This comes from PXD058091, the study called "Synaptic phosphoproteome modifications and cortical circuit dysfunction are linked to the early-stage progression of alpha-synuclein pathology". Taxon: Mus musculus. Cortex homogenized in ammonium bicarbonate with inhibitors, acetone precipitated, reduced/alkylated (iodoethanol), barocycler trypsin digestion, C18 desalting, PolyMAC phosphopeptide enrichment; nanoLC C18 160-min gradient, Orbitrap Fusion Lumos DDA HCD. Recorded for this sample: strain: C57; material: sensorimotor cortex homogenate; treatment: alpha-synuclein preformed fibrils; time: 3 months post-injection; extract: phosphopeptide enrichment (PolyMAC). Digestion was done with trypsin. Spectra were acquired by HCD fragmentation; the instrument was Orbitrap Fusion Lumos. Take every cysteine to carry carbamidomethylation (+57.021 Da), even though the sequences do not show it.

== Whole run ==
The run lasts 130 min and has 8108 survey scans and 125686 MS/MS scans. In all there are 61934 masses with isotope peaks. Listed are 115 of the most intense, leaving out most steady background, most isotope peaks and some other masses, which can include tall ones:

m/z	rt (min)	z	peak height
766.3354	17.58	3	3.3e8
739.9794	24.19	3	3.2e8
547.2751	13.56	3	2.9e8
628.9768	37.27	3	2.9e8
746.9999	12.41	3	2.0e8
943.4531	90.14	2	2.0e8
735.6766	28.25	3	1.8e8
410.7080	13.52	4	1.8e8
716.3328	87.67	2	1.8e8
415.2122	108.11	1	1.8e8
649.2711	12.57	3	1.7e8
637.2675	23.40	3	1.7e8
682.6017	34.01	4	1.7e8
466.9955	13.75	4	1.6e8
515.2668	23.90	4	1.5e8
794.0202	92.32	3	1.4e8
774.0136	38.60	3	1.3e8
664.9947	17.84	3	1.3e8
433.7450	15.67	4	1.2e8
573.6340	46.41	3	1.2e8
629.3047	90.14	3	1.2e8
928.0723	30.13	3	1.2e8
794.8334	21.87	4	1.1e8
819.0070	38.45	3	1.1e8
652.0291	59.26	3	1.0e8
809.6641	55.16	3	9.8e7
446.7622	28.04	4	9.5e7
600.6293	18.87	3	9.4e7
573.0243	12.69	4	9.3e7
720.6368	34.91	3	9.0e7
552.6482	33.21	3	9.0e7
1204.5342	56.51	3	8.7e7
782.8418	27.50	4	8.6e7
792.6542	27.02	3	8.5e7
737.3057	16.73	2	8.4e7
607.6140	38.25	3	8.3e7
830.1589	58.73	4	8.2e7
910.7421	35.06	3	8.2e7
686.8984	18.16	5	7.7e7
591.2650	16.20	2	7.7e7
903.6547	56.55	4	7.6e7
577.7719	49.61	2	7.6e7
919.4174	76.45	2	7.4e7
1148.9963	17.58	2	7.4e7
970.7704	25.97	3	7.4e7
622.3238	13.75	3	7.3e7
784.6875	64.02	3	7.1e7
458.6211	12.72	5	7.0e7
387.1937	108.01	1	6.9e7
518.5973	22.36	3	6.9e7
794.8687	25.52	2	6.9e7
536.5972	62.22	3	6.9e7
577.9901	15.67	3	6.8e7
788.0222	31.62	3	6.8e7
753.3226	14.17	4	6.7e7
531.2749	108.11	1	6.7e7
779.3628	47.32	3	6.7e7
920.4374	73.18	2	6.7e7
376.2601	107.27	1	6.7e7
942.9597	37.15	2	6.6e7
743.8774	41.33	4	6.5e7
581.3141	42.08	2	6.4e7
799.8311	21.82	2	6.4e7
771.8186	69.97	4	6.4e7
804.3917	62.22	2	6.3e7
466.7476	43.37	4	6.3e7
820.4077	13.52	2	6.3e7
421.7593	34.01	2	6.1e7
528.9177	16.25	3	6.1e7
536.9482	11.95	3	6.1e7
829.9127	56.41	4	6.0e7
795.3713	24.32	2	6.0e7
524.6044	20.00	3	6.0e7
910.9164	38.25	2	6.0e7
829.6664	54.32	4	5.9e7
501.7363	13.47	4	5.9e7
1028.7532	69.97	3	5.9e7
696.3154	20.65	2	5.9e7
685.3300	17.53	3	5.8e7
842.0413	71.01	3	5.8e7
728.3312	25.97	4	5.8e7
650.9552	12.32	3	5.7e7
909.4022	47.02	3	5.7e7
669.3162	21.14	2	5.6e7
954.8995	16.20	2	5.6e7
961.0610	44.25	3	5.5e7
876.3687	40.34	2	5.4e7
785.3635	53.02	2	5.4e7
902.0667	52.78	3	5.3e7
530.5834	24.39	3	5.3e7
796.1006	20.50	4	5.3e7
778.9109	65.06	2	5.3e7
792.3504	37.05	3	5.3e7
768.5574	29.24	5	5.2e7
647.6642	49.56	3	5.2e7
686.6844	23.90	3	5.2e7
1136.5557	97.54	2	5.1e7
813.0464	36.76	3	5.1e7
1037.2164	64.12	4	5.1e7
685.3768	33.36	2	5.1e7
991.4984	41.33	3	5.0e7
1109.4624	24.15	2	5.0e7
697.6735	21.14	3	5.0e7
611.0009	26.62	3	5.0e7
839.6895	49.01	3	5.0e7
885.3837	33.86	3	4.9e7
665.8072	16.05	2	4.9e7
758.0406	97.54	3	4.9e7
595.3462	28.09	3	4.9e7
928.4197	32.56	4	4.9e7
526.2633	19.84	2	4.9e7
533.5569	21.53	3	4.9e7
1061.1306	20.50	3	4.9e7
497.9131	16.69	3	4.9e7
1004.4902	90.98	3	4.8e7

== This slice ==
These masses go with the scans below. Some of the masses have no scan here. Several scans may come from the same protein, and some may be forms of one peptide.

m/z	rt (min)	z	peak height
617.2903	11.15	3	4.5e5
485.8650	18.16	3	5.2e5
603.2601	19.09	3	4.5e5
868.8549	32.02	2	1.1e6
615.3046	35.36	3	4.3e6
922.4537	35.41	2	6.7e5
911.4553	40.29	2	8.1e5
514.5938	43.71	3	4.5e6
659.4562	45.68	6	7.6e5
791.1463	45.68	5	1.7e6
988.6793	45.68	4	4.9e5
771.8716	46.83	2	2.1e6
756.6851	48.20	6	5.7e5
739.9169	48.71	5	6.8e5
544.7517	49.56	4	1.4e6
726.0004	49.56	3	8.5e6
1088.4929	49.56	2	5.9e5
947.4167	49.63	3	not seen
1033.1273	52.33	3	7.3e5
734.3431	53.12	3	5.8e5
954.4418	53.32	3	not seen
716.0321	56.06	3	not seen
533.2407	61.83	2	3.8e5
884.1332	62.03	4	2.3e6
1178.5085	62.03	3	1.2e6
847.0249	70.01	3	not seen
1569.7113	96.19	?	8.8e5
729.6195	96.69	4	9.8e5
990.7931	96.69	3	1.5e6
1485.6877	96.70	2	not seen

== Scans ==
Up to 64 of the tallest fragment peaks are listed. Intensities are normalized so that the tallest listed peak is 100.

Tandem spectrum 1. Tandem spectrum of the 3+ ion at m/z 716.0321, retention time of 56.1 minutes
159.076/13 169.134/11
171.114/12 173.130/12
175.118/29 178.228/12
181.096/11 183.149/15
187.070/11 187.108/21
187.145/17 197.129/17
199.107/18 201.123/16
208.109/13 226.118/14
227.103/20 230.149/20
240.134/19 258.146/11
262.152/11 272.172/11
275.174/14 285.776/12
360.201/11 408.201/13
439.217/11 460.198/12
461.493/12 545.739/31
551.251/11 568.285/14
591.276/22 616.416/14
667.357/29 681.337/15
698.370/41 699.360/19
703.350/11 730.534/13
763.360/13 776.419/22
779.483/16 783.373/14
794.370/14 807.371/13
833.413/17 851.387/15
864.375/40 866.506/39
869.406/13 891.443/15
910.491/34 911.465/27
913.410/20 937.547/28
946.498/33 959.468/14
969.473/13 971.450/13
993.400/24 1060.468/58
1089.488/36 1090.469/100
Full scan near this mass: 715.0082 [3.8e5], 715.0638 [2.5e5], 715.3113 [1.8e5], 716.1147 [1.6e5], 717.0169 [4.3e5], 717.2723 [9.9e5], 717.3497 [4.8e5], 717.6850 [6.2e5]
Peak annotations:
- 616.416: y5
- 779.483: y6 +Y
- 866.506: y7 +S
- 937.547: y8 +A
- 776.419: y14²⁺
- 230.149: b2 +TK
Shortlist:
1. TKS(ph)PTPESSTIASYVTLRK | 65%
2. TKSPT(ph)PESSTIASYVTLRK | 10%
Too few site-determining ions to place the modification firmly.
Source protein: Pleckstrin homology domain containing, family A member 5 (Plekha5, E9Q6H8), if the peptide is right

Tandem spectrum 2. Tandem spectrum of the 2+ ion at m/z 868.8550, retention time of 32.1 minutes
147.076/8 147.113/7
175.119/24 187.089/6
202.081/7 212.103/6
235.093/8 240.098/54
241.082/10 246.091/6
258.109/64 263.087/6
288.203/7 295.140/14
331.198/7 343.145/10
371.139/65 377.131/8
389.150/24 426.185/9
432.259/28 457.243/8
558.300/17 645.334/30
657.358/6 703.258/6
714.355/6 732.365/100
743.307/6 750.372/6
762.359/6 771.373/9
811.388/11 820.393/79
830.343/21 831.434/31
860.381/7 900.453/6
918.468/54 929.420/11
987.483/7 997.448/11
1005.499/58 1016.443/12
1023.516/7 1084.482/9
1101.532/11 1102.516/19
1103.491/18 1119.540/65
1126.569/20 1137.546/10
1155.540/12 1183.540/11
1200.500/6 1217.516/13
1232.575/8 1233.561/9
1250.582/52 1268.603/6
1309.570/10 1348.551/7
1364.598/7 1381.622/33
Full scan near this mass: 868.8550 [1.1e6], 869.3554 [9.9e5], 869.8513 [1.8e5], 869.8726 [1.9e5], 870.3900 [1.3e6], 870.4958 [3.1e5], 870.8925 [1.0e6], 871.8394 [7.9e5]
Peak annotations:
- 175.119: y1 +R
- 288.203: y2 +L
- 432.259: y4 +GS
- 743.307: y7 +SGS(ph)
- 830.343: y8 +S
- 929.420: y9 +V
- 1016.443: y10 +S
- 1103.491: y11 +S
- 1217.516: y12 +N
- 1348.551: y13 +M
- 258.109: b2 +EQ
- 389.150: b3 +M
- 558.300: y6-H3PO4
- 645.334: y7-H3PO4
- 732.365: y8-H3PO4
- 831.434: y9-H3PO4
- 918.468: y10-H3PO4
- 1005.499: y11-H3PO4
- 1119.540: y12-H3PO4
- 1200.500: y12-NH3
- 1250.582: y13-H3PO4
- 1381.622: y14-H3PO4
- 240.098: b2-H2O
- 241.082: b2-NH3
- 371.139: b3-H2O
- 703.258: b6-H2O
- 202.081: int(NS)
- 235.093: int(MM-CO)
- 246.091: int(MN)
- 263.087: int(MM)
- 377.131: int(MMN)
Shortlist:
1. EQMMNSSVSSGS(ph)GSLR | 90%
2. EQMMNSSVSS(ph)GSGSLR | 5%
Too few site-determining ions to place the modification firmly.
Source protein: Disks large homolog 1 (Dlg1, Q811D0)

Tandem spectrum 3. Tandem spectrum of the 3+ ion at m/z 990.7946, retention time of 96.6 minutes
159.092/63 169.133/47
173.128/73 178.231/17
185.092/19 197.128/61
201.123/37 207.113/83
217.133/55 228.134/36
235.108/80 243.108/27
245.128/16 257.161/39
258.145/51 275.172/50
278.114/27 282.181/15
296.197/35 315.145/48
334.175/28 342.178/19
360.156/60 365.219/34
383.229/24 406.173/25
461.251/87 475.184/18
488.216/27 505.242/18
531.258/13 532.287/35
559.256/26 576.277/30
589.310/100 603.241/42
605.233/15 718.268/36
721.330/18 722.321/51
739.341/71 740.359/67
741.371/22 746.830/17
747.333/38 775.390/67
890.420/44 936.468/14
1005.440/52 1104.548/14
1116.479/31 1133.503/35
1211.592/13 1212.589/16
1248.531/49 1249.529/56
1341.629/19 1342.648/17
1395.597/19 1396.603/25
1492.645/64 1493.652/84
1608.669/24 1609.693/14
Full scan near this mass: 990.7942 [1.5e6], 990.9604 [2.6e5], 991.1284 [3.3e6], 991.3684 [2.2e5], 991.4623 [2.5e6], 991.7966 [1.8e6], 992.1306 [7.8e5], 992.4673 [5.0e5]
Peak annotations:
- 275.172: y2 +QK
- 461.251: y3 +W
- 532.287: y4 +A
- 589.310: y5 +G
- 775.390: y6 +W
- 890.420: y7 +D
- 1005.440: y8 +D
- 1133.503: y9 +Q
- 1248.531: y10 +D
- 1395.597: y11 +F
- 1492.645: y12 +P
- 746.830: y12²⁺
- 235.108: b2 +SF
- 334.175: b3 +V
- 576.277: b5 +QN
- 739.341: b6 +Y
- 257.161: y2-H2O
- 258.145: y2-NH3
- 1116.479: y9-NH3
- 559.256: b5-NH3
- 721.330: b6-H2O
- 722.321: b6-NH3
- 207.113: a2
- 169.133: int(PV-CO)
- 173.128: int(SI-CO)
- 197.128: int(PV)
- 201.123: int(SI)
- 217.133: int(PF-CO)
- 228.134: int(VQ)
- 243.108: int(QN)
- 245.128: int(PF)
- 278.114: int(NY)
- 296.197: int(PVV)
- 315.145: int(WQ)
- 342.178: int(VQN)
- 360.156: int(DPF)
- 383.229: int(PVVS)
- 406.173: int(QNY)
- 475.184: int(DPFD)
- 488.216: int(PFDQ)
- 505.242: int(VQNY)
- 603.241: int(PFDQD)
- 718.268: int(PFDQDD)
- 159.092: imm. W
- 1249.529: y10+i
- 1396.603: y11+i
- 1493.652: y12+i
Shortlist:
1. SFVQNYPVVSIEDPFDQDDWGAWQK | 99%
Source protein: Alpha-enolase (Eno1, P17182)

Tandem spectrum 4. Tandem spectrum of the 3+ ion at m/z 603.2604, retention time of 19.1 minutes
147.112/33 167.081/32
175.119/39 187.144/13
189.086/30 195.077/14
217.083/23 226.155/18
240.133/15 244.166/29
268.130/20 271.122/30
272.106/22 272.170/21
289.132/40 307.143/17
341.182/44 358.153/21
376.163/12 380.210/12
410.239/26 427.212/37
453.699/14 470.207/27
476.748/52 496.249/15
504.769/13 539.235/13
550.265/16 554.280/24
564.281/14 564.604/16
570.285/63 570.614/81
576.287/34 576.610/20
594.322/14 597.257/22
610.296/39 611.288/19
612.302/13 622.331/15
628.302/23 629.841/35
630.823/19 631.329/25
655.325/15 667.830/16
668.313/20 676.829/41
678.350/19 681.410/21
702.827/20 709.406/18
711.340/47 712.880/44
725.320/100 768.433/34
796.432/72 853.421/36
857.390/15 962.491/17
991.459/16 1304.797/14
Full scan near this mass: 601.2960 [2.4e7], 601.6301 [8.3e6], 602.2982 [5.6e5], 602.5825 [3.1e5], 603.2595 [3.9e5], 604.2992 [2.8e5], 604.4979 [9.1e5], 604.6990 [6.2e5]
Peak annotations:
- 175.119: y1 +R
- 496.249: y4 +SFS
- 610.296: y5 +N
- 725.320: y6 +D
- 853.421: y7 +K
- 427.212: y7²⁺
- 476.748: y8²⁺ +V
- 628.302: y11²⁺ +TSD
- 676.829: y12²⁺ +P
- 289.132: b2 +CK
- 667.830: y12-H2O²⁺
- 668.313: y12-NH3²⁺
- 711.340: y13-H3PO4²⁺
- 271.122: b2-H2O
- 272.106: b2-NH3
- 358.153: b3-H3PO4
- 857.390: b8-H3PO4
- 597.257: prec-H2O³⁺
Shortlist:
1. CKS(ph)PTSDVKDNSFSR | 90%
2. CKSPTS(ph)DVKDNSFSR | 5%
Too few site-determining ions to place the modification firmly.
Source protein: a variant or close relative of Syntaxin-binding protein 5 (Stxbp5, Q8K400)

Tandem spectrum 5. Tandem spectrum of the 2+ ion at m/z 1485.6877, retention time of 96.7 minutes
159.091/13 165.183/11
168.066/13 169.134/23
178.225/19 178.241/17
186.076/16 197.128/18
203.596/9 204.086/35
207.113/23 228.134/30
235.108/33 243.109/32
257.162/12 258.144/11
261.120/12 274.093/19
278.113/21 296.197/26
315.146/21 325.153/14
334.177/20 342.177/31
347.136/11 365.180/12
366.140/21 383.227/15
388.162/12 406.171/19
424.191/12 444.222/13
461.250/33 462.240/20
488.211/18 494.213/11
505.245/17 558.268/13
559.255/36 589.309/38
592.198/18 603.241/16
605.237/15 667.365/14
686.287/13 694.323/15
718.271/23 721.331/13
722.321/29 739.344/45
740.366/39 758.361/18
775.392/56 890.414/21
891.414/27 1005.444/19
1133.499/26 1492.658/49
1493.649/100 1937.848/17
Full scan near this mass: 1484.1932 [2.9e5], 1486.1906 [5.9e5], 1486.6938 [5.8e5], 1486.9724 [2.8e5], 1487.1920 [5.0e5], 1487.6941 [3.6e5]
The same neutral mass as scan 3, in a different charge state and at about the same time. The peaks in common include that scan's b6, y3, y5, y6, y7, y8, y9 and y12.
Peak annotations:
- 461.250: y3 +WQK
- 589.309: y5 +GA
- 775.392: y6 +W
- 890.414: y7 +D
- 1005.444: y8 +D
- 1133.499: y9 +Q
- 1492.658: y12 +PFD
- 235.108: b2 +SF
- 334.177: b3 +V
- 462.240: b4 +Q
- 739.344: b6 +NY
- 257.162: y2-H2O
- 258.144: y2-NH3
- 758.361: y6-NH3
- 444.222: b4-H2O
- 558.268: b5-H2O
- 559.255: b5-NH3
- 721.331: b6-H2O
- 722.321: b6-NH3
- 207.113: a2
- 296.197: int(PVV)
- 315.146: int(WGA)
- 342.177: int(VQN)
- 383.227: int(PVVS)
- 406.171: int(QNY)
- 488.211: int(PFDQ)
- 603.241: int(PFDQD)
- 718.271: int(PFDQDD)
- 159.091: imm. W
Shortlist:
1. SFVQNYPVVSIEDPFDQDDWGAWQK | 90%
Source protein: Alpha-enolase (Eno1, P17182)

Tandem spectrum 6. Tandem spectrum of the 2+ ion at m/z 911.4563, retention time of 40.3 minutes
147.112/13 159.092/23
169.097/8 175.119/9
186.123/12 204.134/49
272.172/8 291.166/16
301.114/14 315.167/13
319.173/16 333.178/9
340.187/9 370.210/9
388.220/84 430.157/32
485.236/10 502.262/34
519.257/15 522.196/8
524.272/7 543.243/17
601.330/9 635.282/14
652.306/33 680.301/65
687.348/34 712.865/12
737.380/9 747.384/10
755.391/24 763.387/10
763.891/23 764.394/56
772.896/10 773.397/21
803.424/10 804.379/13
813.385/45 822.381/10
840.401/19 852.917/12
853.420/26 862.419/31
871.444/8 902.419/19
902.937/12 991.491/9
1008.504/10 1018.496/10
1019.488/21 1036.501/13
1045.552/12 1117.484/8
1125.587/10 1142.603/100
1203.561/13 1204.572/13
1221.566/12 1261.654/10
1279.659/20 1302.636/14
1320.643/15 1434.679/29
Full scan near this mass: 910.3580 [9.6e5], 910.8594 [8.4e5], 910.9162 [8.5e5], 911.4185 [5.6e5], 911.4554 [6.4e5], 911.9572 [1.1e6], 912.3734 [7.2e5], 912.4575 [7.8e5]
Peak annotations:
- 147.112: y1 +K
- 204.134: y2 +G
- 291.166: y3 +S
- 388.220: y4 +P
- 502.262: y5 +N
- 601.330: y6 +V
- 803.424: y8 +TT
- 1045.552: y10 +LE
- 1142.603: y11 +P
- 1279.659: y12 +H
- 301.114: b3 +DGQ
- 430.157: b4 +E
- 543.243: b5 +L
- 680.301: b6 +H
- 1019.488: b9 +PLE
- 1221.566: b11 +TT
- 1320.643: b12 +V
- 1434.679: b13 +N
- 186.123: y2-H2O
- 370.210: y4-H2O
- 485.236: y5-NH3
- 1125.587: y11-NH3
- 1261.654: y12-H2O
- 1203.561: b11-H2O
- 1302.636: b12-H2O
- 652.306: b12-NH3²⁺
- 902.937: prec-NH3²⁺
- 315.167: int(TVN)
- 340.187: int(PLE)
- 1204.572: b11-H2O+i
Shortlist:
1. DGQELHPLETTVNPSGK | 99%
Source protein: Tyrosine-protein phosphatase non-receptor type substrate 1 (Sirpa, P97797)

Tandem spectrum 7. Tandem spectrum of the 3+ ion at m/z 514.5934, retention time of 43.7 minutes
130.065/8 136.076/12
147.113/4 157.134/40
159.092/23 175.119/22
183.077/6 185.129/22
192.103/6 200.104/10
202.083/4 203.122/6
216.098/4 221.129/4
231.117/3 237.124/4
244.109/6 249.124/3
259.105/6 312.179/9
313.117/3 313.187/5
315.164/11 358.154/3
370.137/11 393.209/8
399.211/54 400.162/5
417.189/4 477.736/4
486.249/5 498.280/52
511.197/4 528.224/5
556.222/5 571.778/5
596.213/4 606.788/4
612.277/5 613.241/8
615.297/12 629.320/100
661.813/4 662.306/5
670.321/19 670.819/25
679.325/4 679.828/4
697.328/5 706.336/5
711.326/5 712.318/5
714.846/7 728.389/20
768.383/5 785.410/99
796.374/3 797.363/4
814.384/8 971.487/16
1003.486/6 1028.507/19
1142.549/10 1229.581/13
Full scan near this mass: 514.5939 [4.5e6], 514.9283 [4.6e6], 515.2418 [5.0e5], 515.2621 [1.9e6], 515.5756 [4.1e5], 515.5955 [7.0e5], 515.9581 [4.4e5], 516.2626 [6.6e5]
Peak annotations:
- 175.119: y1 +R
- 312.179: y2 +H
- 399.211: y3 +S
- 498.280: y4 +V
- 629.320: y5 +M
- 315.164: y5²⁺
- 728.389: y6 +V
- 785.410: y7 +G
- 393.209: y7²⁺
- 971.487: y8 +W
- 486.249: y8²⁺
- 1028.507: y9 +G
- 1142.549: y10 +N
- 571.778: y10²⁺
- 1229.581: y11 +S
- 615.297: y11²⁺
- 679.325: y12²⁺ +Q
- 714.846: y13²⁺ +A
- 185.129: b2 +LA
- 313.187: b3 +Q
- 814.384: b8
- 768.383: y7-NH3
- 477.736: y8-NH3²⁺
- 606.788: y11-NH3²⁺
- 670.321: y12-H2O²⁺
- 670.819: y12-NH3²⁺
- 706.336: y13-NH3²⁺
- 796.374: b8-H2O
- 797.363: b8-NH3
- 157.134: a2
- 200.104: int(AQ)
- 202.083: int(SN)
- 203.122: int(VM-CO)
- 216.098: int(QS)
- 231.117: int(VM)
- 244.109: int(GW)
- 259.105: int(SNG)
- 358.154: int(NGW)
- 159.092: imm. W
- 679.828: y12²⁺+i
Shortlist:
1. LAQSNGWGVMVSHR | 99%
Source protein: Alpha-enolase (Eno1, P17182) (or a close relative)

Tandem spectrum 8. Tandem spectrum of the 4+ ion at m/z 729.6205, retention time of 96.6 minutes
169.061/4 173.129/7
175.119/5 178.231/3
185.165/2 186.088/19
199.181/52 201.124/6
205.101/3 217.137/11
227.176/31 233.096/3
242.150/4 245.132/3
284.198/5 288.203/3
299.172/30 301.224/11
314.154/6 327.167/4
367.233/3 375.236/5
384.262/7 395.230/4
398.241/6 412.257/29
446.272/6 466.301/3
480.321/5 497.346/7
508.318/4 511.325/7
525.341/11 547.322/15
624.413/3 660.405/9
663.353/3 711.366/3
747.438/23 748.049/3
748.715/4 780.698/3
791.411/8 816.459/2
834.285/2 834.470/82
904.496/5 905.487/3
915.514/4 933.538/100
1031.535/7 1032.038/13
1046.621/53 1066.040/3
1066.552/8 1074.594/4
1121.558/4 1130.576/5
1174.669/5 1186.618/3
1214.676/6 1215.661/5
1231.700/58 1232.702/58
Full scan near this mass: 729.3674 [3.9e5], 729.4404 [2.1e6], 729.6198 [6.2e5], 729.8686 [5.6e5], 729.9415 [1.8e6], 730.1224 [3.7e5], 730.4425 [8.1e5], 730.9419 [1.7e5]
Peak annotations: nothing assigned
Shortlist: unknown
Part of the spectrum fits: LIGQIVSSITASLR (2+, m/z 729.44): y1 175.119, b2 227.176, b3 284.198, y2 288.203, y3 375.236, b4 412.257, y4 446.272, b5 525.341, y5 547.322, b6 624.413, y6 660.405, y7 747.438, y8 834.470, y9 933.538, y10 1046.621, y12 1231.700

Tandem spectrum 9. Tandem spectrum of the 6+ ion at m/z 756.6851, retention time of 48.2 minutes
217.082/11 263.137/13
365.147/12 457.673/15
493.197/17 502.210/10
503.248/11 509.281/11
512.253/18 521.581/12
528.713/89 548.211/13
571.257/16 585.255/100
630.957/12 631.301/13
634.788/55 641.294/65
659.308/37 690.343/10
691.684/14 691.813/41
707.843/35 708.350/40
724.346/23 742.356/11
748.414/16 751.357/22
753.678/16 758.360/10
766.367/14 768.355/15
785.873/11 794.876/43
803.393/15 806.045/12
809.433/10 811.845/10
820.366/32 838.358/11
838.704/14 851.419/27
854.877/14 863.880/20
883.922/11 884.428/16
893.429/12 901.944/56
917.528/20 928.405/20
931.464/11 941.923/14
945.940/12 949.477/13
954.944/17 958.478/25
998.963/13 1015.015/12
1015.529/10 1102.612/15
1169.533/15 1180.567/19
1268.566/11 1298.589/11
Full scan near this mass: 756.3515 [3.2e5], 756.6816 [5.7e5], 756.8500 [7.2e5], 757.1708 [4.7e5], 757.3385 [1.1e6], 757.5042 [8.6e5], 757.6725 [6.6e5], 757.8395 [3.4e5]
Peak annotations: nothing assigned
Shortlist: no reliable match

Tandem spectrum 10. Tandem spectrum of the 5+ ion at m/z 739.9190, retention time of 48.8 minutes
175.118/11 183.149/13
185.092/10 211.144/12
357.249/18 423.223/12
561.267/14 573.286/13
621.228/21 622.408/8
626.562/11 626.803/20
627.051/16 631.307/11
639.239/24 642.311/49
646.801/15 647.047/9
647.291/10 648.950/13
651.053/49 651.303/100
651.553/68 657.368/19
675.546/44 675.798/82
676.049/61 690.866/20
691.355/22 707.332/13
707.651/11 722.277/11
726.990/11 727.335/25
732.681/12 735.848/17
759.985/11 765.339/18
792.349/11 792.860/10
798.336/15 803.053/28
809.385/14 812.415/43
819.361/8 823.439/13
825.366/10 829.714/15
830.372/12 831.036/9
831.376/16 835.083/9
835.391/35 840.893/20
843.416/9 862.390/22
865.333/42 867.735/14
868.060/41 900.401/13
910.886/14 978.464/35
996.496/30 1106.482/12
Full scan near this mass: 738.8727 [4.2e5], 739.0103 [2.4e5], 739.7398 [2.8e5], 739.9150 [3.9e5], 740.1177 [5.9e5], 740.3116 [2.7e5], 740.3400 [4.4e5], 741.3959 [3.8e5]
Peak annotations:
- 357.249: y3 +PLK
- 622.408: y5 +HK
- 639.239: b6
- 865.333: b8 +PE
- 1106.482: b10 +IQ
- 707.332: y12-H3PO4²⁺
- 735.848: y13-H3PO4²⁺
- 809.385: y14-H3PO4²⁺
- 621.228: b6-H2O
Shortlist:
1. EDAHADPEIQPMKEDDGTFGEYS(ph)DAEDHKPLK picked at isotope +1 | 45%
2. EDAHADPEIQPMKEDDGTFGEY(ph)SDAEDHKPLK picked at isotope +1 | 10%
Too few site-determining ions to place the modification firmly.
Source protein: Neuronal cell adhesion molecule (Nrcam, Q810U4), if the peptide is right

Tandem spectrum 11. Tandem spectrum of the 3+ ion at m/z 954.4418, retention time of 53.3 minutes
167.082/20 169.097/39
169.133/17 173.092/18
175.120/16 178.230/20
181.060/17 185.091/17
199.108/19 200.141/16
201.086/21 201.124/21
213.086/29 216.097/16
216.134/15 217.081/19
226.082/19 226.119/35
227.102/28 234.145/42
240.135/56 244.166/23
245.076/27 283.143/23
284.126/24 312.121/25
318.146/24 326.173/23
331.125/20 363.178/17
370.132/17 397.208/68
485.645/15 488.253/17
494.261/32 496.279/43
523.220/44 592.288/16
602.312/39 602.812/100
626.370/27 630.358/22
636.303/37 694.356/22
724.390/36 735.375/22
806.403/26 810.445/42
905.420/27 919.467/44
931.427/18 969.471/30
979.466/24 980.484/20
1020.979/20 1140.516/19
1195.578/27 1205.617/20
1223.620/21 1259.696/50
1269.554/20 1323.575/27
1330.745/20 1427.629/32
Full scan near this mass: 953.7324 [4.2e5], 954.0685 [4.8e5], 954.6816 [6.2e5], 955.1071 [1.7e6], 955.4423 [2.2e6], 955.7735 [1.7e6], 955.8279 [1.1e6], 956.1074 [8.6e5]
Peak annotations:
- 523.220: y4
- 636.303: y5 +I
- 735.375: y6 +V
- 806.403: y7 +A
- 969.471: y8 +Y
- 1427.629: y12
- 626.370: b6
- 810.445: b8 +PS
- 173.092: y3-H2O²⁺
- 1323.575: y11-NH3
- 1020.979: y18-H3PO4²⁺
- 397.208: b8-NH3²⁺
- 1223.620: b12-H3PO4
- 979.466: b18-H3PO4²⁺
- 331.125: int(SEN)
Shortlist:
1. RPVSVSPSSS(ph)QEISENQYAVICSEK | 45%
2. RPVSVSPSS(ph)SQEISENQYAVICSEK | 35%
Too few site-determining ions to place the modification firmly.
Source protein: Syntaxin-binding protein 5 (Stxbp5, Q8K400), if the peptide is right

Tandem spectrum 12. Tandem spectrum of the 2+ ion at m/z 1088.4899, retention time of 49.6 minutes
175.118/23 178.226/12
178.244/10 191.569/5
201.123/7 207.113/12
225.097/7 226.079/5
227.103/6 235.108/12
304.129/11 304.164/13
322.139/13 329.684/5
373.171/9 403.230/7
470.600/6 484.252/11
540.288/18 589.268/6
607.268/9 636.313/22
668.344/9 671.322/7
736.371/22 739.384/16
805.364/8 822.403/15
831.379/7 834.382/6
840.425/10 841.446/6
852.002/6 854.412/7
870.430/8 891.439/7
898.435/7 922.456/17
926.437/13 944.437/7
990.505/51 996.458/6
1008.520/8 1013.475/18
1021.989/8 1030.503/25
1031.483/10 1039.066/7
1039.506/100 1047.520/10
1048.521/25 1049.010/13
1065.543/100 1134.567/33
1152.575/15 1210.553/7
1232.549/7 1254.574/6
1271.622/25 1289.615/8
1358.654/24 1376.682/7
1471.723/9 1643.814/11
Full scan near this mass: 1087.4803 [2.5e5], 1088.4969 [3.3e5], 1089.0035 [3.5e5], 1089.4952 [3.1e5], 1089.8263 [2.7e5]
Peak annotations:
- 175.118: y1 +R
- 304.164: y2 +E
- 403.230: y3 +V
- 540.288: y4 +H
- 668.344: y5 +Q
- 739.384: y6 +A
- 840.425: y7 +T
- 1065.543: y9 +PQ
- 1232.549: y10 +S(ph)
- 235.108: b2 +SF
- 322.139: b3 +S
- 607.268: b6 +LGD
- 944.437: b9 +LSH
- 1047.520: y9-H2O
- 1048.521: y9-NH3
- 1134.567: y10-H3PO4
- 1271.622: y11-H3PO4
- 636.313: y11-H3PO4²⁺
- 1358.654: y12-H3PO4
- 1471.723: y13-H3PO4
- 736.371: y13-H3PO4²⁺
- 1643.814: y15-H3PO4
- 822.403: y15-H3PO4²⁺
- 922.456: y17-H3PO4²⁺
- 304.129: b3-H2O
- 589.268: b6-H2O
- 926.437: b9-H2O
- 1013.475: b10-H3PO4
- 207.113: a2
- 1039.506: prec-H3PO4²⁺
- 201.123: int(SL)
- 225.097: int(SH)
- 373.171: int(SLGD)
Shortlist:
1. SFSLGDLSHS(ph)PQTAQHVER | 90%
Source protein: Coiled-coil domain-containing protein 177 (Ccdc177, Q3UHB8)

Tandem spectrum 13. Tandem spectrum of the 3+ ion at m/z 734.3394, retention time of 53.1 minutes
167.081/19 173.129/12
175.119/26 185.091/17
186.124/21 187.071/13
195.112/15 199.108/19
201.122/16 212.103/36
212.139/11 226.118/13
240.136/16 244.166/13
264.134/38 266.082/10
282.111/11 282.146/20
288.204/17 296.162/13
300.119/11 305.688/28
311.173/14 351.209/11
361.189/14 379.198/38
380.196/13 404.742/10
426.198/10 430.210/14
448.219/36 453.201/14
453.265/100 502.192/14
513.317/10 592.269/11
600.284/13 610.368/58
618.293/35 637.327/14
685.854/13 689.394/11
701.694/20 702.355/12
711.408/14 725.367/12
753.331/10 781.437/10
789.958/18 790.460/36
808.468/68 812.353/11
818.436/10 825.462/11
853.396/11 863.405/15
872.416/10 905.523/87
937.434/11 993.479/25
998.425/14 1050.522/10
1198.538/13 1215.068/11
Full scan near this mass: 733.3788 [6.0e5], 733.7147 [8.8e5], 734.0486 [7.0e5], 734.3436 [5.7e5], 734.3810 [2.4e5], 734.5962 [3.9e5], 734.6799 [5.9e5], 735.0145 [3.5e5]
Peak annotations:
- 175.119: y1 +R
- 288.204: y2 +L
- 513.317: y4 +PQ
- 610.368: y5 +P
- 305.688: y5²⁺
- 711.408: y6 +T
- 808.468: y7 +P
- 404.742: y7²⁺
- 905.523: y8 +P
- 453.265: y8²⁺
- 201.122: b2 +SL
- 790.460: y7-H2O
- 1198.538: b13-H3PO4
- 173.129: a2
- 701.694: prec-H3PO4³⁺
- 167.081: int(SP-H2O)
- 185.091: int(SP)
- 187.071: int(AD)
- 195.112: int(PP)
- 199.108: int(PT)
- 226.118: int(PQ)
- 282.111: int(PDS-H2O)
- 296.162: int(PPT)
- 300.119: int(PDS)
Shortlist:
1. SLSPS(ph)PDSSTAADPPTPPQLR | 45%
2. SLS(ph)PSPDSSTAADPPTPPQLR | 25%
3. SLSPSPDSST(ph)AADPPTPPQLR | 5%
4. SLSPSPDS(ph)STAADPPTPPQLR | 5%
Too few site-determining ions to place the modification firmly.
Source protein: Pleckstrin homology domain containing, family A member 5 (Plekha5, E9Q6H8), if the peptide is right

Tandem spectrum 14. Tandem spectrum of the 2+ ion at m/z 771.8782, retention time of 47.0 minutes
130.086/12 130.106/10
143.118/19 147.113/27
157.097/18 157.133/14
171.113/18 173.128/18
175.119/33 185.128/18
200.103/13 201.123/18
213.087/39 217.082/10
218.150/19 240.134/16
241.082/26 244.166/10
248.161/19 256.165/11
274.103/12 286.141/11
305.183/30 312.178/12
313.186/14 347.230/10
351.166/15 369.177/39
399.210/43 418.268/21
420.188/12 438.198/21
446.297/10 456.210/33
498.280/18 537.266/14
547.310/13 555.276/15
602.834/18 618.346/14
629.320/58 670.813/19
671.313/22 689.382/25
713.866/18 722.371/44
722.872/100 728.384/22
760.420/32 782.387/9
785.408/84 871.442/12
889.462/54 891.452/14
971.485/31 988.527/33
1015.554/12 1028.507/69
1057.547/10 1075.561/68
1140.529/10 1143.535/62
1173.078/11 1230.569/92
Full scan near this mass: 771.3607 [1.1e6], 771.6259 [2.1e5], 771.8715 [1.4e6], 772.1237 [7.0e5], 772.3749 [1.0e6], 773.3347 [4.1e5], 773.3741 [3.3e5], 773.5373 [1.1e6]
Compared with scan 7, this peptide measures about 0.98 Da heavier. The peaks in common include scan 7's y2, y3, y4, y5, y6, y7, y8 and y9. Moved by the same mass: that scan's y10 to 1143.535, y11 to 1230.569.
Peak annotations:
- 175.119: y1 +R
- 312.178: y2 +H
- 399.210: y3 +S
- 498.280: y4 +V
- 629.320: y5 +M
- 728.384: y6 +V
- 785.408: y7 +G
- 971.485: y8 +W
- 1028.507: y9 +G
- 1143.535: y10 +N(deam)
- 1230.569: y11 +S
- 185.128: b2 +LA
- 313.186: b3 +Q
- 670.813: y12-H2O²⁺
- 157.133: a2
- 671.313: y12-H2O²⁺+i
Shortlist:
1. LAQSN(deam)GWGVMVSHR | 99%
Source protein: Alpha-enolase (Eno1, P17182) (or a close relative)

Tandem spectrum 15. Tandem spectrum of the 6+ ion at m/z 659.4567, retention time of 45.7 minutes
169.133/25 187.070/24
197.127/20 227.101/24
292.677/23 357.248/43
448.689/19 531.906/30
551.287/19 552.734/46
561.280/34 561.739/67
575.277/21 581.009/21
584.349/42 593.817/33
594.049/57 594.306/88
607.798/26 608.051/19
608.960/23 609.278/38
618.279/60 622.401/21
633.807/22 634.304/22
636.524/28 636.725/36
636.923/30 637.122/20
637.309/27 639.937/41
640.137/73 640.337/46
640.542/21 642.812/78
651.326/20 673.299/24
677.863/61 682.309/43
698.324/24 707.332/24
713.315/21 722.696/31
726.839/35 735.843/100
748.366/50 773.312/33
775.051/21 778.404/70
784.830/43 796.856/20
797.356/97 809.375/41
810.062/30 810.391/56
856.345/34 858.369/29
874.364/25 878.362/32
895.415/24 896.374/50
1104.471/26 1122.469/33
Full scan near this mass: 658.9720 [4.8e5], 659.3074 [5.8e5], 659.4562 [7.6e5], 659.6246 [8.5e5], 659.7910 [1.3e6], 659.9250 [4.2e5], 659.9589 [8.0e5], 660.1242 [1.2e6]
Peak annotations:
- 357.248: y3 +PLK
- 622.401: y5 +HK
- 784.830: y13²⁺
- 858.369: y14²⁺ +F
- 896.374: b8
- 448.689: b8²⁺
- 1122.469: b10 +PE
- 561.739: b10²⁺
- 618.279: b11²⁺ +I
- 682.309: b12²⁺ +Q
- 561.280: y10-H3PO4²⁺
- 642.812: y11-H3PO4²⁺
- 707.332: y12-H3PO4²⁺
- 735.843: y13-H3PO4²⁺
- 809.375: y14-H3PO4²⁺
- 878.362: b8-H2O
- 552.734: b10-H2O²⁺
- 609.278: b11-H2O²⁺
- 673.299: b12-H2O²⁺
Shortlist:
1. EKEDAHADPEIQPMKEDDGTFGEYS(ph)DAEDHKPLK | 90%
Source protein: Neuronal cell adhesion molecule (Nrcam, Q810U4)

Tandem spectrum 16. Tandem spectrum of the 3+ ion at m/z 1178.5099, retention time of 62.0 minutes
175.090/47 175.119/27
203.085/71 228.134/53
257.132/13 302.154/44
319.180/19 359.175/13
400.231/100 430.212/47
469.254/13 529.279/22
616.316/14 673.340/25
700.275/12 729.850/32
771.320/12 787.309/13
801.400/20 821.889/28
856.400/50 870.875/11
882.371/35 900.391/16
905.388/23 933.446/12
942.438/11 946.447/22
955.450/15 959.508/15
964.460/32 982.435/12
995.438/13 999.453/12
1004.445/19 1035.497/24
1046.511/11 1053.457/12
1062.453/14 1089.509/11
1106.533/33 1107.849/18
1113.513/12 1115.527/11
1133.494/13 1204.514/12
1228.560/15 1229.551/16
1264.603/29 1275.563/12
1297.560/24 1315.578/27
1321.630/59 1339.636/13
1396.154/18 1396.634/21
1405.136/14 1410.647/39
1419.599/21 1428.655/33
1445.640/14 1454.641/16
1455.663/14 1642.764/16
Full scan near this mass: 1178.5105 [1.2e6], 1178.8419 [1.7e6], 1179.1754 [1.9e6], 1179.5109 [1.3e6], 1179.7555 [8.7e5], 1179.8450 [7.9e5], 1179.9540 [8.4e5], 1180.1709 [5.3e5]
Peak annotations:
- 175.119: y1 +R
- 400.231: y3 +PQ
- 771.320: y6 +GFS(ph)
- 1062.453: y8 +YQ
- 1133.494: y9 +A
- 1204.514: y10 +A
- 1275.563: y11 +A
- 1419.599: y13 +GS
- 870.875: y16²⁺ +PSH
- 203.085: b2 +AM
- 302.154: b3 +V
- 430.212: b4 +Q
- 529.279: b5 +V
- 616.316: b6 +S
- 1228.560: b11
- 1315.578: b12 +S
- 1428.655: b13 +I
- 469.254: y4-H3PO4
- 673.340: y6-H3PO4
- 801.400: y7-H3PO4
- 964.460: y8-H3PO4
- 1035.497: y9-H3PO4
- 1106.533: y10-H3PO4
- 1264.603: y12-H3PO4
- 1321.630: y13-H3PO4
- 729.850: y14-H3PO4²⁺
- 1642.764: y16-H3PO4
- 821.889: y16-H3PO4²⁺
- 905.388: y17-H3PO4²⁺
- 1004.445: y19-H3PO4²⁺
- 942.438: b9-H2O
- 1297.560: b12-H2O
- 1410.647: b13-H2O
- 175.090: a2
- 228.134: int(VQ)
- 359.175: int(MVQ)
Shortlist:
1. AMVQVSDQTMHSIPTS(ph)PSHGSAAAYQGFS(ph)PQR | 98%
Source protein: Pleckstrin homology domain containing, family A member 5 (Plekha5, E9Q6H8)

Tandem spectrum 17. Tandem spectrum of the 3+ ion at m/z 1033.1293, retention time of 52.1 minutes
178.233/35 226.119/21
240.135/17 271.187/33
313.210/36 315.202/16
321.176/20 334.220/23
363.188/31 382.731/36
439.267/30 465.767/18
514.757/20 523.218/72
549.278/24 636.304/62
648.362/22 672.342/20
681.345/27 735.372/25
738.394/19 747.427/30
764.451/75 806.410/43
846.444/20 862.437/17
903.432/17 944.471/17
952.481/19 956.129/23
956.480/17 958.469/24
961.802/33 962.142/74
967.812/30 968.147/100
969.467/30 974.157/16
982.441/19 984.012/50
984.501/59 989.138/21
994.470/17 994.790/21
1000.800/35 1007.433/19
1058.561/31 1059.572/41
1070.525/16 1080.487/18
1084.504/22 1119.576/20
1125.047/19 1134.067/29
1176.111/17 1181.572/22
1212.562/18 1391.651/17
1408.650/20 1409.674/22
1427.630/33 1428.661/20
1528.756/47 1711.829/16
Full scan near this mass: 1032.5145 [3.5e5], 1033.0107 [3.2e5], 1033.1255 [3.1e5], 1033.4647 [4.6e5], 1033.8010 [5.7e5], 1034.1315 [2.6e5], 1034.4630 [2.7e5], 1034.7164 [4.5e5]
Peak annotations:
- 363.188: y3 +SEK
- 523.218: y4 +C
- 636.304: y5 +I
- 735.372: y6 +V
- 806.410: y7 +A
- 969.467: y8 +Y
- 313.210: b2 +RR
- 862.437: b7
- 764.451: b7-H3PO4
- 382.731: b7-H3PO4²⁺
- 514.757: b9-H3PO4²⁺
Shortlist:
1. RRPVSVS(ph)PS(ph)SSQEISENQYAVICSEK | 45%
2. RRPVSVS(ph)PSSS(ph)QEISENQYAVICSEK | 10%
3. RRPVS(ph)VSPS(ph)SSQEISENQYAVICSEK | 10%
4. RRPVSVS(ph)PSS(ph)SQEISENQYAVICSEK | 10%
Too few site-determining ions to place the modification firmly.
Source protein: Syntaxin-binding protein 5 (Stxbp5, Q8K400), if the peptide is right

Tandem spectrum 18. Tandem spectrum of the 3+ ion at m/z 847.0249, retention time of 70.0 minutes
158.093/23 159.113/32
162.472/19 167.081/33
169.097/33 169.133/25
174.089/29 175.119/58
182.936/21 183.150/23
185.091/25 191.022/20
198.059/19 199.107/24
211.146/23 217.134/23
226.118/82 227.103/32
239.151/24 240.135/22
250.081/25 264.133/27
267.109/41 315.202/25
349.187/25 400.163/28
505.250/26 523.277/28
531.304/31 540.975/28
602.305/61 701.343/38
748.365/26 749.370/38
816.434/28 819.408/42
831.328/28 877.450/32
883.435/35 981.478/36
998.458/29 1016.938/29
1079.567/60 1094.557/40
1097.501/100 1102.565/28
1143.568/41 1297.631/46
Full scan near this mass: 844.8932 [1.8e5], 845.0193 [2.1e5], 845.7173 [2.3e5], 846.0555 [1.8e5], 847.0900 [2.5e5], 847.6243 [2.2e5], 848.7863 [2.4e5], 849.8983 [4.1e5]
Peak annotations:
- 175.119: y1 +R
- 505.250: y4 +AMQ
- 602.305: y5 +P
- 749.370: y6 +F
- 877.450: y7 +Q
- 831.328: b14²⁺
- 158.093: y1-NH3
- 169.097: b2-H3PO4
Shortlist:
1. S(ph)VCTLQITDTTGS(ph)HQFPAMQR picked at isotope +1 | 15%
2. S(ph)VCTLQIT(ph)DTTGSHQFPAMQR picked at isotope +1 | 15%
3. S(ph)VCT(ph)LQITDTTGSHQFPAMQR picked at isotope +1 | 15%
4. S(ph)VCTLQITDT(ph)TGSHQFPAMQR picked at isotope +1 | 10%
Too few site-determining ions to place the modification firmly.
Source protein: GTP-binding protein Di-Ras1 (Diras1, Q91Z61), if the peptide is right

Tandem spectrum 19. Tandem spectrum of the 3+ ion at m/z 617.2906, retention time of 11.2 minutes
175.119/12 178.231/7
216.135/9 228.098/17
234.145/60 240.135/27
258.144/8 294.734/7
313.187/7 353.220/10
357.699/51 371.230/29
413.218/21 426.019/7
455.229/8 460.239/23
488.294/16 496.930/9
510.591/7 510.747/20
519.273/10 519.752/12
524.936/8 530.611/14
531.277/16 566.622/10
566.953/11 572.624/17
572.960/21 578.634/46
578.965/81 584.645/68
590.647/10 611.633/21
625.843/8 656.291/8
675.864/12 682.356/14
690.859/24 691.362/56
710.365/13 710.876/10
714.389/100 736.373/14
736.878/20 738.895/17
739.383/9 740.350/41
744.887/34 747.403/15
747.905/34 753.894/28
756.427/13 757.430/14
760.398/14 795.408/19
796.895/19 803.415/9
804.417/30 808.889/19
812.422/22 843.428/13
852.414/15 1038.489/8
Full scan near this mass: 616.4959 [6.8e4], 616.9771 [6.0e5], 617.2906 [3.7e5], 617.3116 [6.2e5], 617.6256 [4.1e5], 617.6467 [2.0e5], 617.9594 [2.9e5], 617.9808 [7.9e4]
Peak annotations:
- 175.119: y1 +R
- 488.294: y4 +KNA
- 714.389: y6 +PE
- 357.699: y6²⁺
- 843.428: y7 +E
- 675.864: y11²⁺
- 413.218: y7-H2O²⁺
- 753.894: y13-H3PO4²⁺
- 804.417: y14-H3PO4²⁺
- 228.098: b3-H2O
- 455.229: b9-H3PO4²⁺
- 1038.489: b10-H3PO4
- 519.752: b10-H3PO4²⁺
Shortlist:
1. GSTSS(ph)TRLHEPEKNAR | 80%
2. GSTS(ph)STRLHEPEKNAR | 15%
Too few site-determining ions to place the modification firmly.
Source protein: Tyrosine-protein phosphatase non-receptor type substrate 1 (Sirpa, P97797)

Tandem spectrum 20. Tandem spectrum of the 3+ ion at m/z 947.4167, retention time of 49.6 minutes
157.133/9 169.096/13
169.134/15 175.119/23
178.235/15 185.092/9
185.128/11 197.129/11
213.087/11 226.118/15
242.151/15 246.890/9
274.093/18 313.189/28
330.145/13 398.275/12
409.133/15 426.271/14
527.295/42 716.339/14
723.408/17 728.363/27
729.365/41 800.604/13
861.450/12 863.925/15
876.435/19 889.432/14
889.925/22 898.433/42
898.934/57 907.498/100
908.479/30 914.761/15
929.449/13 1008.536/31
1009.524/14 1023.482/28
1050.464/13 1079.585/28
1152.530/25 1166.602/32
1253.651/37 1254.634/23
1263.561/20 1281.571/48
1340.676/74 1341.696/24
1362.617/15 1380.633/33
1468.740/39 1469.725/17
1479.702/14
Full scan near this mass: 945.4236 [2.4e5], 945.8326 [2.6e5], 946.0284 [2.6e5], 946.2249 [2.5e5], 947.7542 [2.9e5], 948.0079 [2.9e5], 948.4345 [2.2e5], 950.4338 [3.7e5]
Peak annotations:
- 175.119: y1 +R
- 1023.482: y9
- 1152.530: y10 +E
- 1281.571: y11 +E
- 1380.633: y12 +V
- 1479.702: y13 +V
- 1050.464: y18²⁺
- 169.096: b2-NH3
- 1263.561: b12-H3PO4
- 1362.617: b13-H3PO4
- 914.761: prec-H3PO4³⁺
Shortlist:
1. KGSIS(ph)STQDT(ph)PVVVEEDCSLASSKR | 25%
2. KGS(ph)ISSTQDT(ph)PVVVEEDCSLASSKR | 25%
3. KGSISS(ph)TQDT(ph)PVVVEEDCSLASSKR | 15%
4. KGSISST(ph)QDT(ph)PVVVEEDCSLASSKR | 10%
Too few site-determining ions to place the modification firmly.
Source protein: Membrane-associated phosphatidylinositol transfer protein 3 (Pitpnm3, Q3UHE1), if the peptide is right

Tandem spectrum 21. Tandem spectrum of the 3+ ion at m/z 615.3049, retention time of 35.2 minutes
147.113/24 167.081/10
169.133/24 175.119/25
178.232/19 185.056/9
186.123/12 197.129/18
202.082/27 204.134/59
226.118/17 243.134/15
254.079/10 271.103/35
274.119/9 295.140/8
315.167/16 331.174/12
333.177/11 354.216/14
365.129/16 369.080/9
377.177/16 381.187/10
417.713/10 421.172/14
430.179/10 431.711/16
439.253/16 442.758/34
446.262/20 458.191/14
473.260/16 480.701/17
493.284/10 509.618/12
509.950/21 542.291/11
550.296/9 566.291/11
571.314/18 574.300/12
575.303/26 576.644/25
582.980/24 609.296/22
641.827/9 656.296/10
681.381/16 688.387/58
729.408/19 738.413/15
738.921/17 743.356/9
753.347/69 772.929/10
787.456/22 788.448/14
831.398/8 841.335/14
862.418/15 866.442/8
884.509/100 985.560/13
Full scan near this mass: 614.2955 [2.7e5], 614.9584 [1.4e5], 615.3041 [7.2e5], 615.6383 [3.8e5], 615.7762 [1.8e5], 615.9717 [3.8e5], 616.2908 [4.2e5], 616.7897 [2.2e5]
Peak annotations:
- 147.113: y1 +K
- 204.134: y2 +G
- 333.177: y3 +E
- 446.262: y4 +L
- 575.303: y5 +E
- 688.387: y6 +L
- 787.456: y7 +V
- 884.509: y8 +P
- 442.758: y8²⁺
- 985.560: y9 +T
- 493.284: y9²⁺
- 738.413: y13²⁺
- 202.082: b2 +SN
- 369.080: b3 +S(ph)
- 430.179: b7²⁺
- 480.701: b8²⁺ +T
- 186.123: y2-H2O
- 315.167: y3-H2O
- 681.381: y12-NH3²⁺
- 729.408: y13-H2O²⁺
- 772.929: y14-H3PO4²⁺
- 185.056: b2-NH3
- 271.103: b3-H3PO4
- 841.335: b7-H2O
- 381.187: b7-H3PO4²⁺
- 421.172: b7-H2O²⁺
- 862.418: b8-H3PO4
- 431.711: b8-H3PO4²⁺
- 609.296: prec-H2O³⁺
- 169.133: int(PV-CO)
- 197.129: int(PV)
- 226.118: int(PQ)
- 243.134: int(LE)
- 354.216: int(PQK)
- 439.253: int(PVLE)
- 738.921: y13²⁺+i
Shortlist:
1. SNS(ph)PQKHTPVLELEGK | 99%
Source protein: Adenylyl cyclase-associated protein 2 (Cap2, Q9CYT6)

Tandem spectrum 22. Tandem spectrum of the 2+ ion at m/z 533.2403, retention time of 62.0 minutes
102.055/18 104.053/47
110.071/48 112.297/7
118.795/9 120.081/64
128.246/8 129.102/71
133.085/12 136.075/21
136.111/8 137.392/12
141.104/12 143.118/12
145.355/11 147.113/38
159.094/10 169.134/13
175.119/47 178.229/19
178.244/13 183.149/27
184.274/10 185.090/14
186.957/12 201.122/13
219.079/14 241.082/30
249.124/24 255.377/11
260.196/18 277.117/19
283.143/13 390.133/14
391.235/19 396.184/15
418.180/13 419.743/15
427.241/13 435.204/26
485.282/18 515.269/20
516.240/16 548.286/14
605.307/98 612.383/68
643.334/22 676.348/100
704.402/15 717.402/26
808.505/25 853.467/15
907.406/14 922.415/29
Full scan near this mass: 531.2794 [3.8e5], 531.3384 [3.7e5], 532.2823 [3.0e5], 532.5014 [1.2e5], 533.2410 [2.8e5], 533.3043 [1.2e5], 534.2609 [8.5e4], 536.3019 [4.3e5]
Peak annotations:
- 175.119: y1 +R
- 435.204: y3 +ME
- 548.286: y4 +L
- 605.307: y5 +G
- 676.348: y6 +A
- 922.415: y8 +DM
- 390.133: b3 +(ac)-TDM
- 418.180: y3-NH3
- 241.082: b2-H2O
- 102.055: imm. E
- 104.053: imm. M
Shortlist:
1. (ac)-TDMAGLMER | 99%
Source protein: Adenylyl cyclase-associated protein 2 (Cap2, Q9CYT6)

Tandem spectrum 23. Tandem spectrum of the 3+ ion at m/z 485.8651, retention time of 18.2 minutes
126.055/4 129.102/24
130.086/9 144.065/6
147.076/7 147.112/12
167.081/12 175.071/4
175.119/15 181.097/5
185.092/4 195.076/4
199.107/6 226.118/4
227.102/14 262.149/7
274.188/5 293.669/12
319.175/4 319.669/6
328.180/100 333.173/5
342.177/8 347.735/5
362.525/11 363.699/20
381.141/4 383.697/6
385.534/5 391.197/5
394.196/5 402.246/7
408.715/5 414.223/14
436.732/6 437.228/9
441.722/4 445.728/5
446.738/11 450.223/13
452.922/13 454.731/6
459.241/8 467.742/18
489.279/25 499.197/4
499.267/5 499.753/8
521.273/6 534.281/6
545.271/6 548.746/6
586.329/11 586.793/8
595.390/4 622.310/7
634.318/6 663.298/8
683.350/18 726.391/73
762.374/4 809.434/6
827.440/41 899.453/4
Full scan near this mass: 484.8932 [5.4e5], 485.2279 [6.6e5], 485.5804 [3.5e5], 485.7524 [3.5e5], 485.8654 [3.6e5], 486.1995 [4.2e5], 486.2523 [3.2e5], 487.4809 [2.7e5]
Peak annotations:
- 175.119: y1 +R
- 262.149: y2 +S
- 391.197: y3 +E
- 634.318: y5 +DK
- 175.071: b2 +SS
- 408.715: y7-H3PO4²⁺
- 459.241: y8-H3PO4²⁺
- 548.746: y9-H2O²⁺
- 147.076: a2
Shortlist:
1. SSS(ph)VTS(ph)IDKESR | 65%
2. SSSVT(ph)S(ph)IDKESR | 10%
3. SSS(ph)VT(ph)SIDKESR | 5%
Too few site-determining ions to place the modification firmly.
Source protein: Syntaxin-binding protein 5 (Stxbp5, Q8K400), if the peptide is right

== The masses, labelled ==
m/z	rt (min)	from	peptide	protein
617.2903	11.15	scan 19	GSTSS(ph)TRLHEPEKNAR (site uncertain)	Sirpa
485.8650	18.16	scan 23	SSS(ph)VTS(ph)IDKESR (uncertain)	Stxbp5, if the peptide is right
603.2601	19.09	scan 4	CKS(ph)PTSDVKDNSFSR (site uncertain)	a variant or close relative of Stxbp5
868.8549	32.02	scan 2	EQMMNSSVSSGS(ph)GSLR (site uncertain)	Dlg1
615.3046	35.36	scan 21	SNS(ph)PQKHTPVLELEGK	Cap2
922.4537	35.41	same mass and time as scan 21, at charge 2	SNS(ph)PQKHTPVLELEGK	Cap2
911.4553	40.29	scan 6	DGQELHPLETTVNPSGK	Sirpa
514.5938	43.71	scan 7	LAQSNGWGVMVSHR	Eno1 (or a close relative)
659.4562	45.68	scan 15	EKEDAHADPEIQPMKEDDGTFGEYS(ph)DAEDHKPLK	Nrcam
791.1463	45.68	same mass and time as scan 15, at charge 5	EKEDAHADPEIQPMKEDDGTFGEYS(ph)DAEDHKPLK	Nrcam
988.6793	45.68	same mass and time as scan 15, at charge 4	EKEDAHADPEIQPMKEDDGTFGEYS(ph)DAEDHKPLK	Nrcam
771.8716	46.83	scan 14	LAQSN(deam)GWGVMVSHR	Eno1 (or a close relative)
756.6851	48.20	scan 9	no label	-
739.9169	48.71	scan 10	EDAHADPEIQPMKEDDGTFGEYS(ph)DAEDHKPLK picked at isotope +1 (only a guess)	Nrcam, if the peptide is right
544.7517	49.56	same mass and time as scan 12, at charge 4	SFSLGDLSHS(ph)PQTAQHVER	Ccdc177
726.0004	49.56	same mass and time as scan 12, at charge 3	SFSLGDLSHS(ph)PQTAQHVER	Ccdc177
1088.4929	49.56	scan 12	SFSLGDLSHS(ph)PQTAQHVER	Ccdc177
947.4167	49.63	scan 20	KGSIS(ph)STQDT(ph)PVVVEEDCSLASSKR (only a guess)	Pitpnm3, if the peptide is right
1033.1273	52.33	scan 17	RRPVSVS(ph)PS(ph)SSQEISENQYAVICSEK (only a guess)	Stxbp5, if the peptide is right
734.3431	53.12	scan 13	SLSPS(ph)PDSSTAADPPTPPQLR (only a guess)	Plekha5, if the peptide is right
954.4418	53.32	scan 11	RPVSVSPSSS(ph)QEISENQYAVICSEK (only a guess)	Stxbp5, if the peptide is right
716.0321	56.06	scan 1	TKS(ph)PTPESSTIASYVTLRK (uncertain)	Plekha5, if the peptide is right
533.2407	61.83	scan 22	(ac)-TDMAGLMER	Cap2
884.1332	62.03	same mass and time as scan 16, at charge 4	AMVQVSDQTMHSIPTS(ph)PSHGSAAAYQGFS(ph)PQR	Plekha5
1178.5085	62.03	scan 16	AMVQVSDQTMHSIPTS(ph)PSHGSAAAYQGFS(ph)PQR	Plekha5
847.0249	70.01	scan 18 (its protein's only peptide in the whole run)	S(ph)VCTLQITDTTGS(ph)HQFPAMQR picked at isotope +1 (only a guess)	Diras1, if the peptide is right (rests on one peptide)
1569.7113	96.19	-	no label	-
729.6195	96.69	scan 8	no label	-
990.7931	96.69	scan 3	SFVQNYPVVSIEDPFDQDDWGAWQK	Eno1
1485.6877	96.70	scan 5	SFVQNYPVVSIEDPFDQDDWGAWQK	Eno1

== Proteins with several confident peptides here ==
- Scans 3, 5, 7 and 14: 2 peptides of Alpha-enolase (Eno1, P17182). These scans cover residues 282-306 and 359-372 of its 434 residues. 1 of the peptides could also come from a close relative.
- Scans 6 and 19: 2 peptides of Tyrosine-protein phosphatase non-receptor type substrate 1 (Sirpa, P97797). These scans cover residues 188-204 and 405-420 of its 513 residues.
- Scans 21 and 22: 2 peptides of Adenylyl cyclase-associated protein 2 (Cap2, Q9CYT6). These scans cover residues 2-10 and 314-329 of its 476 residues.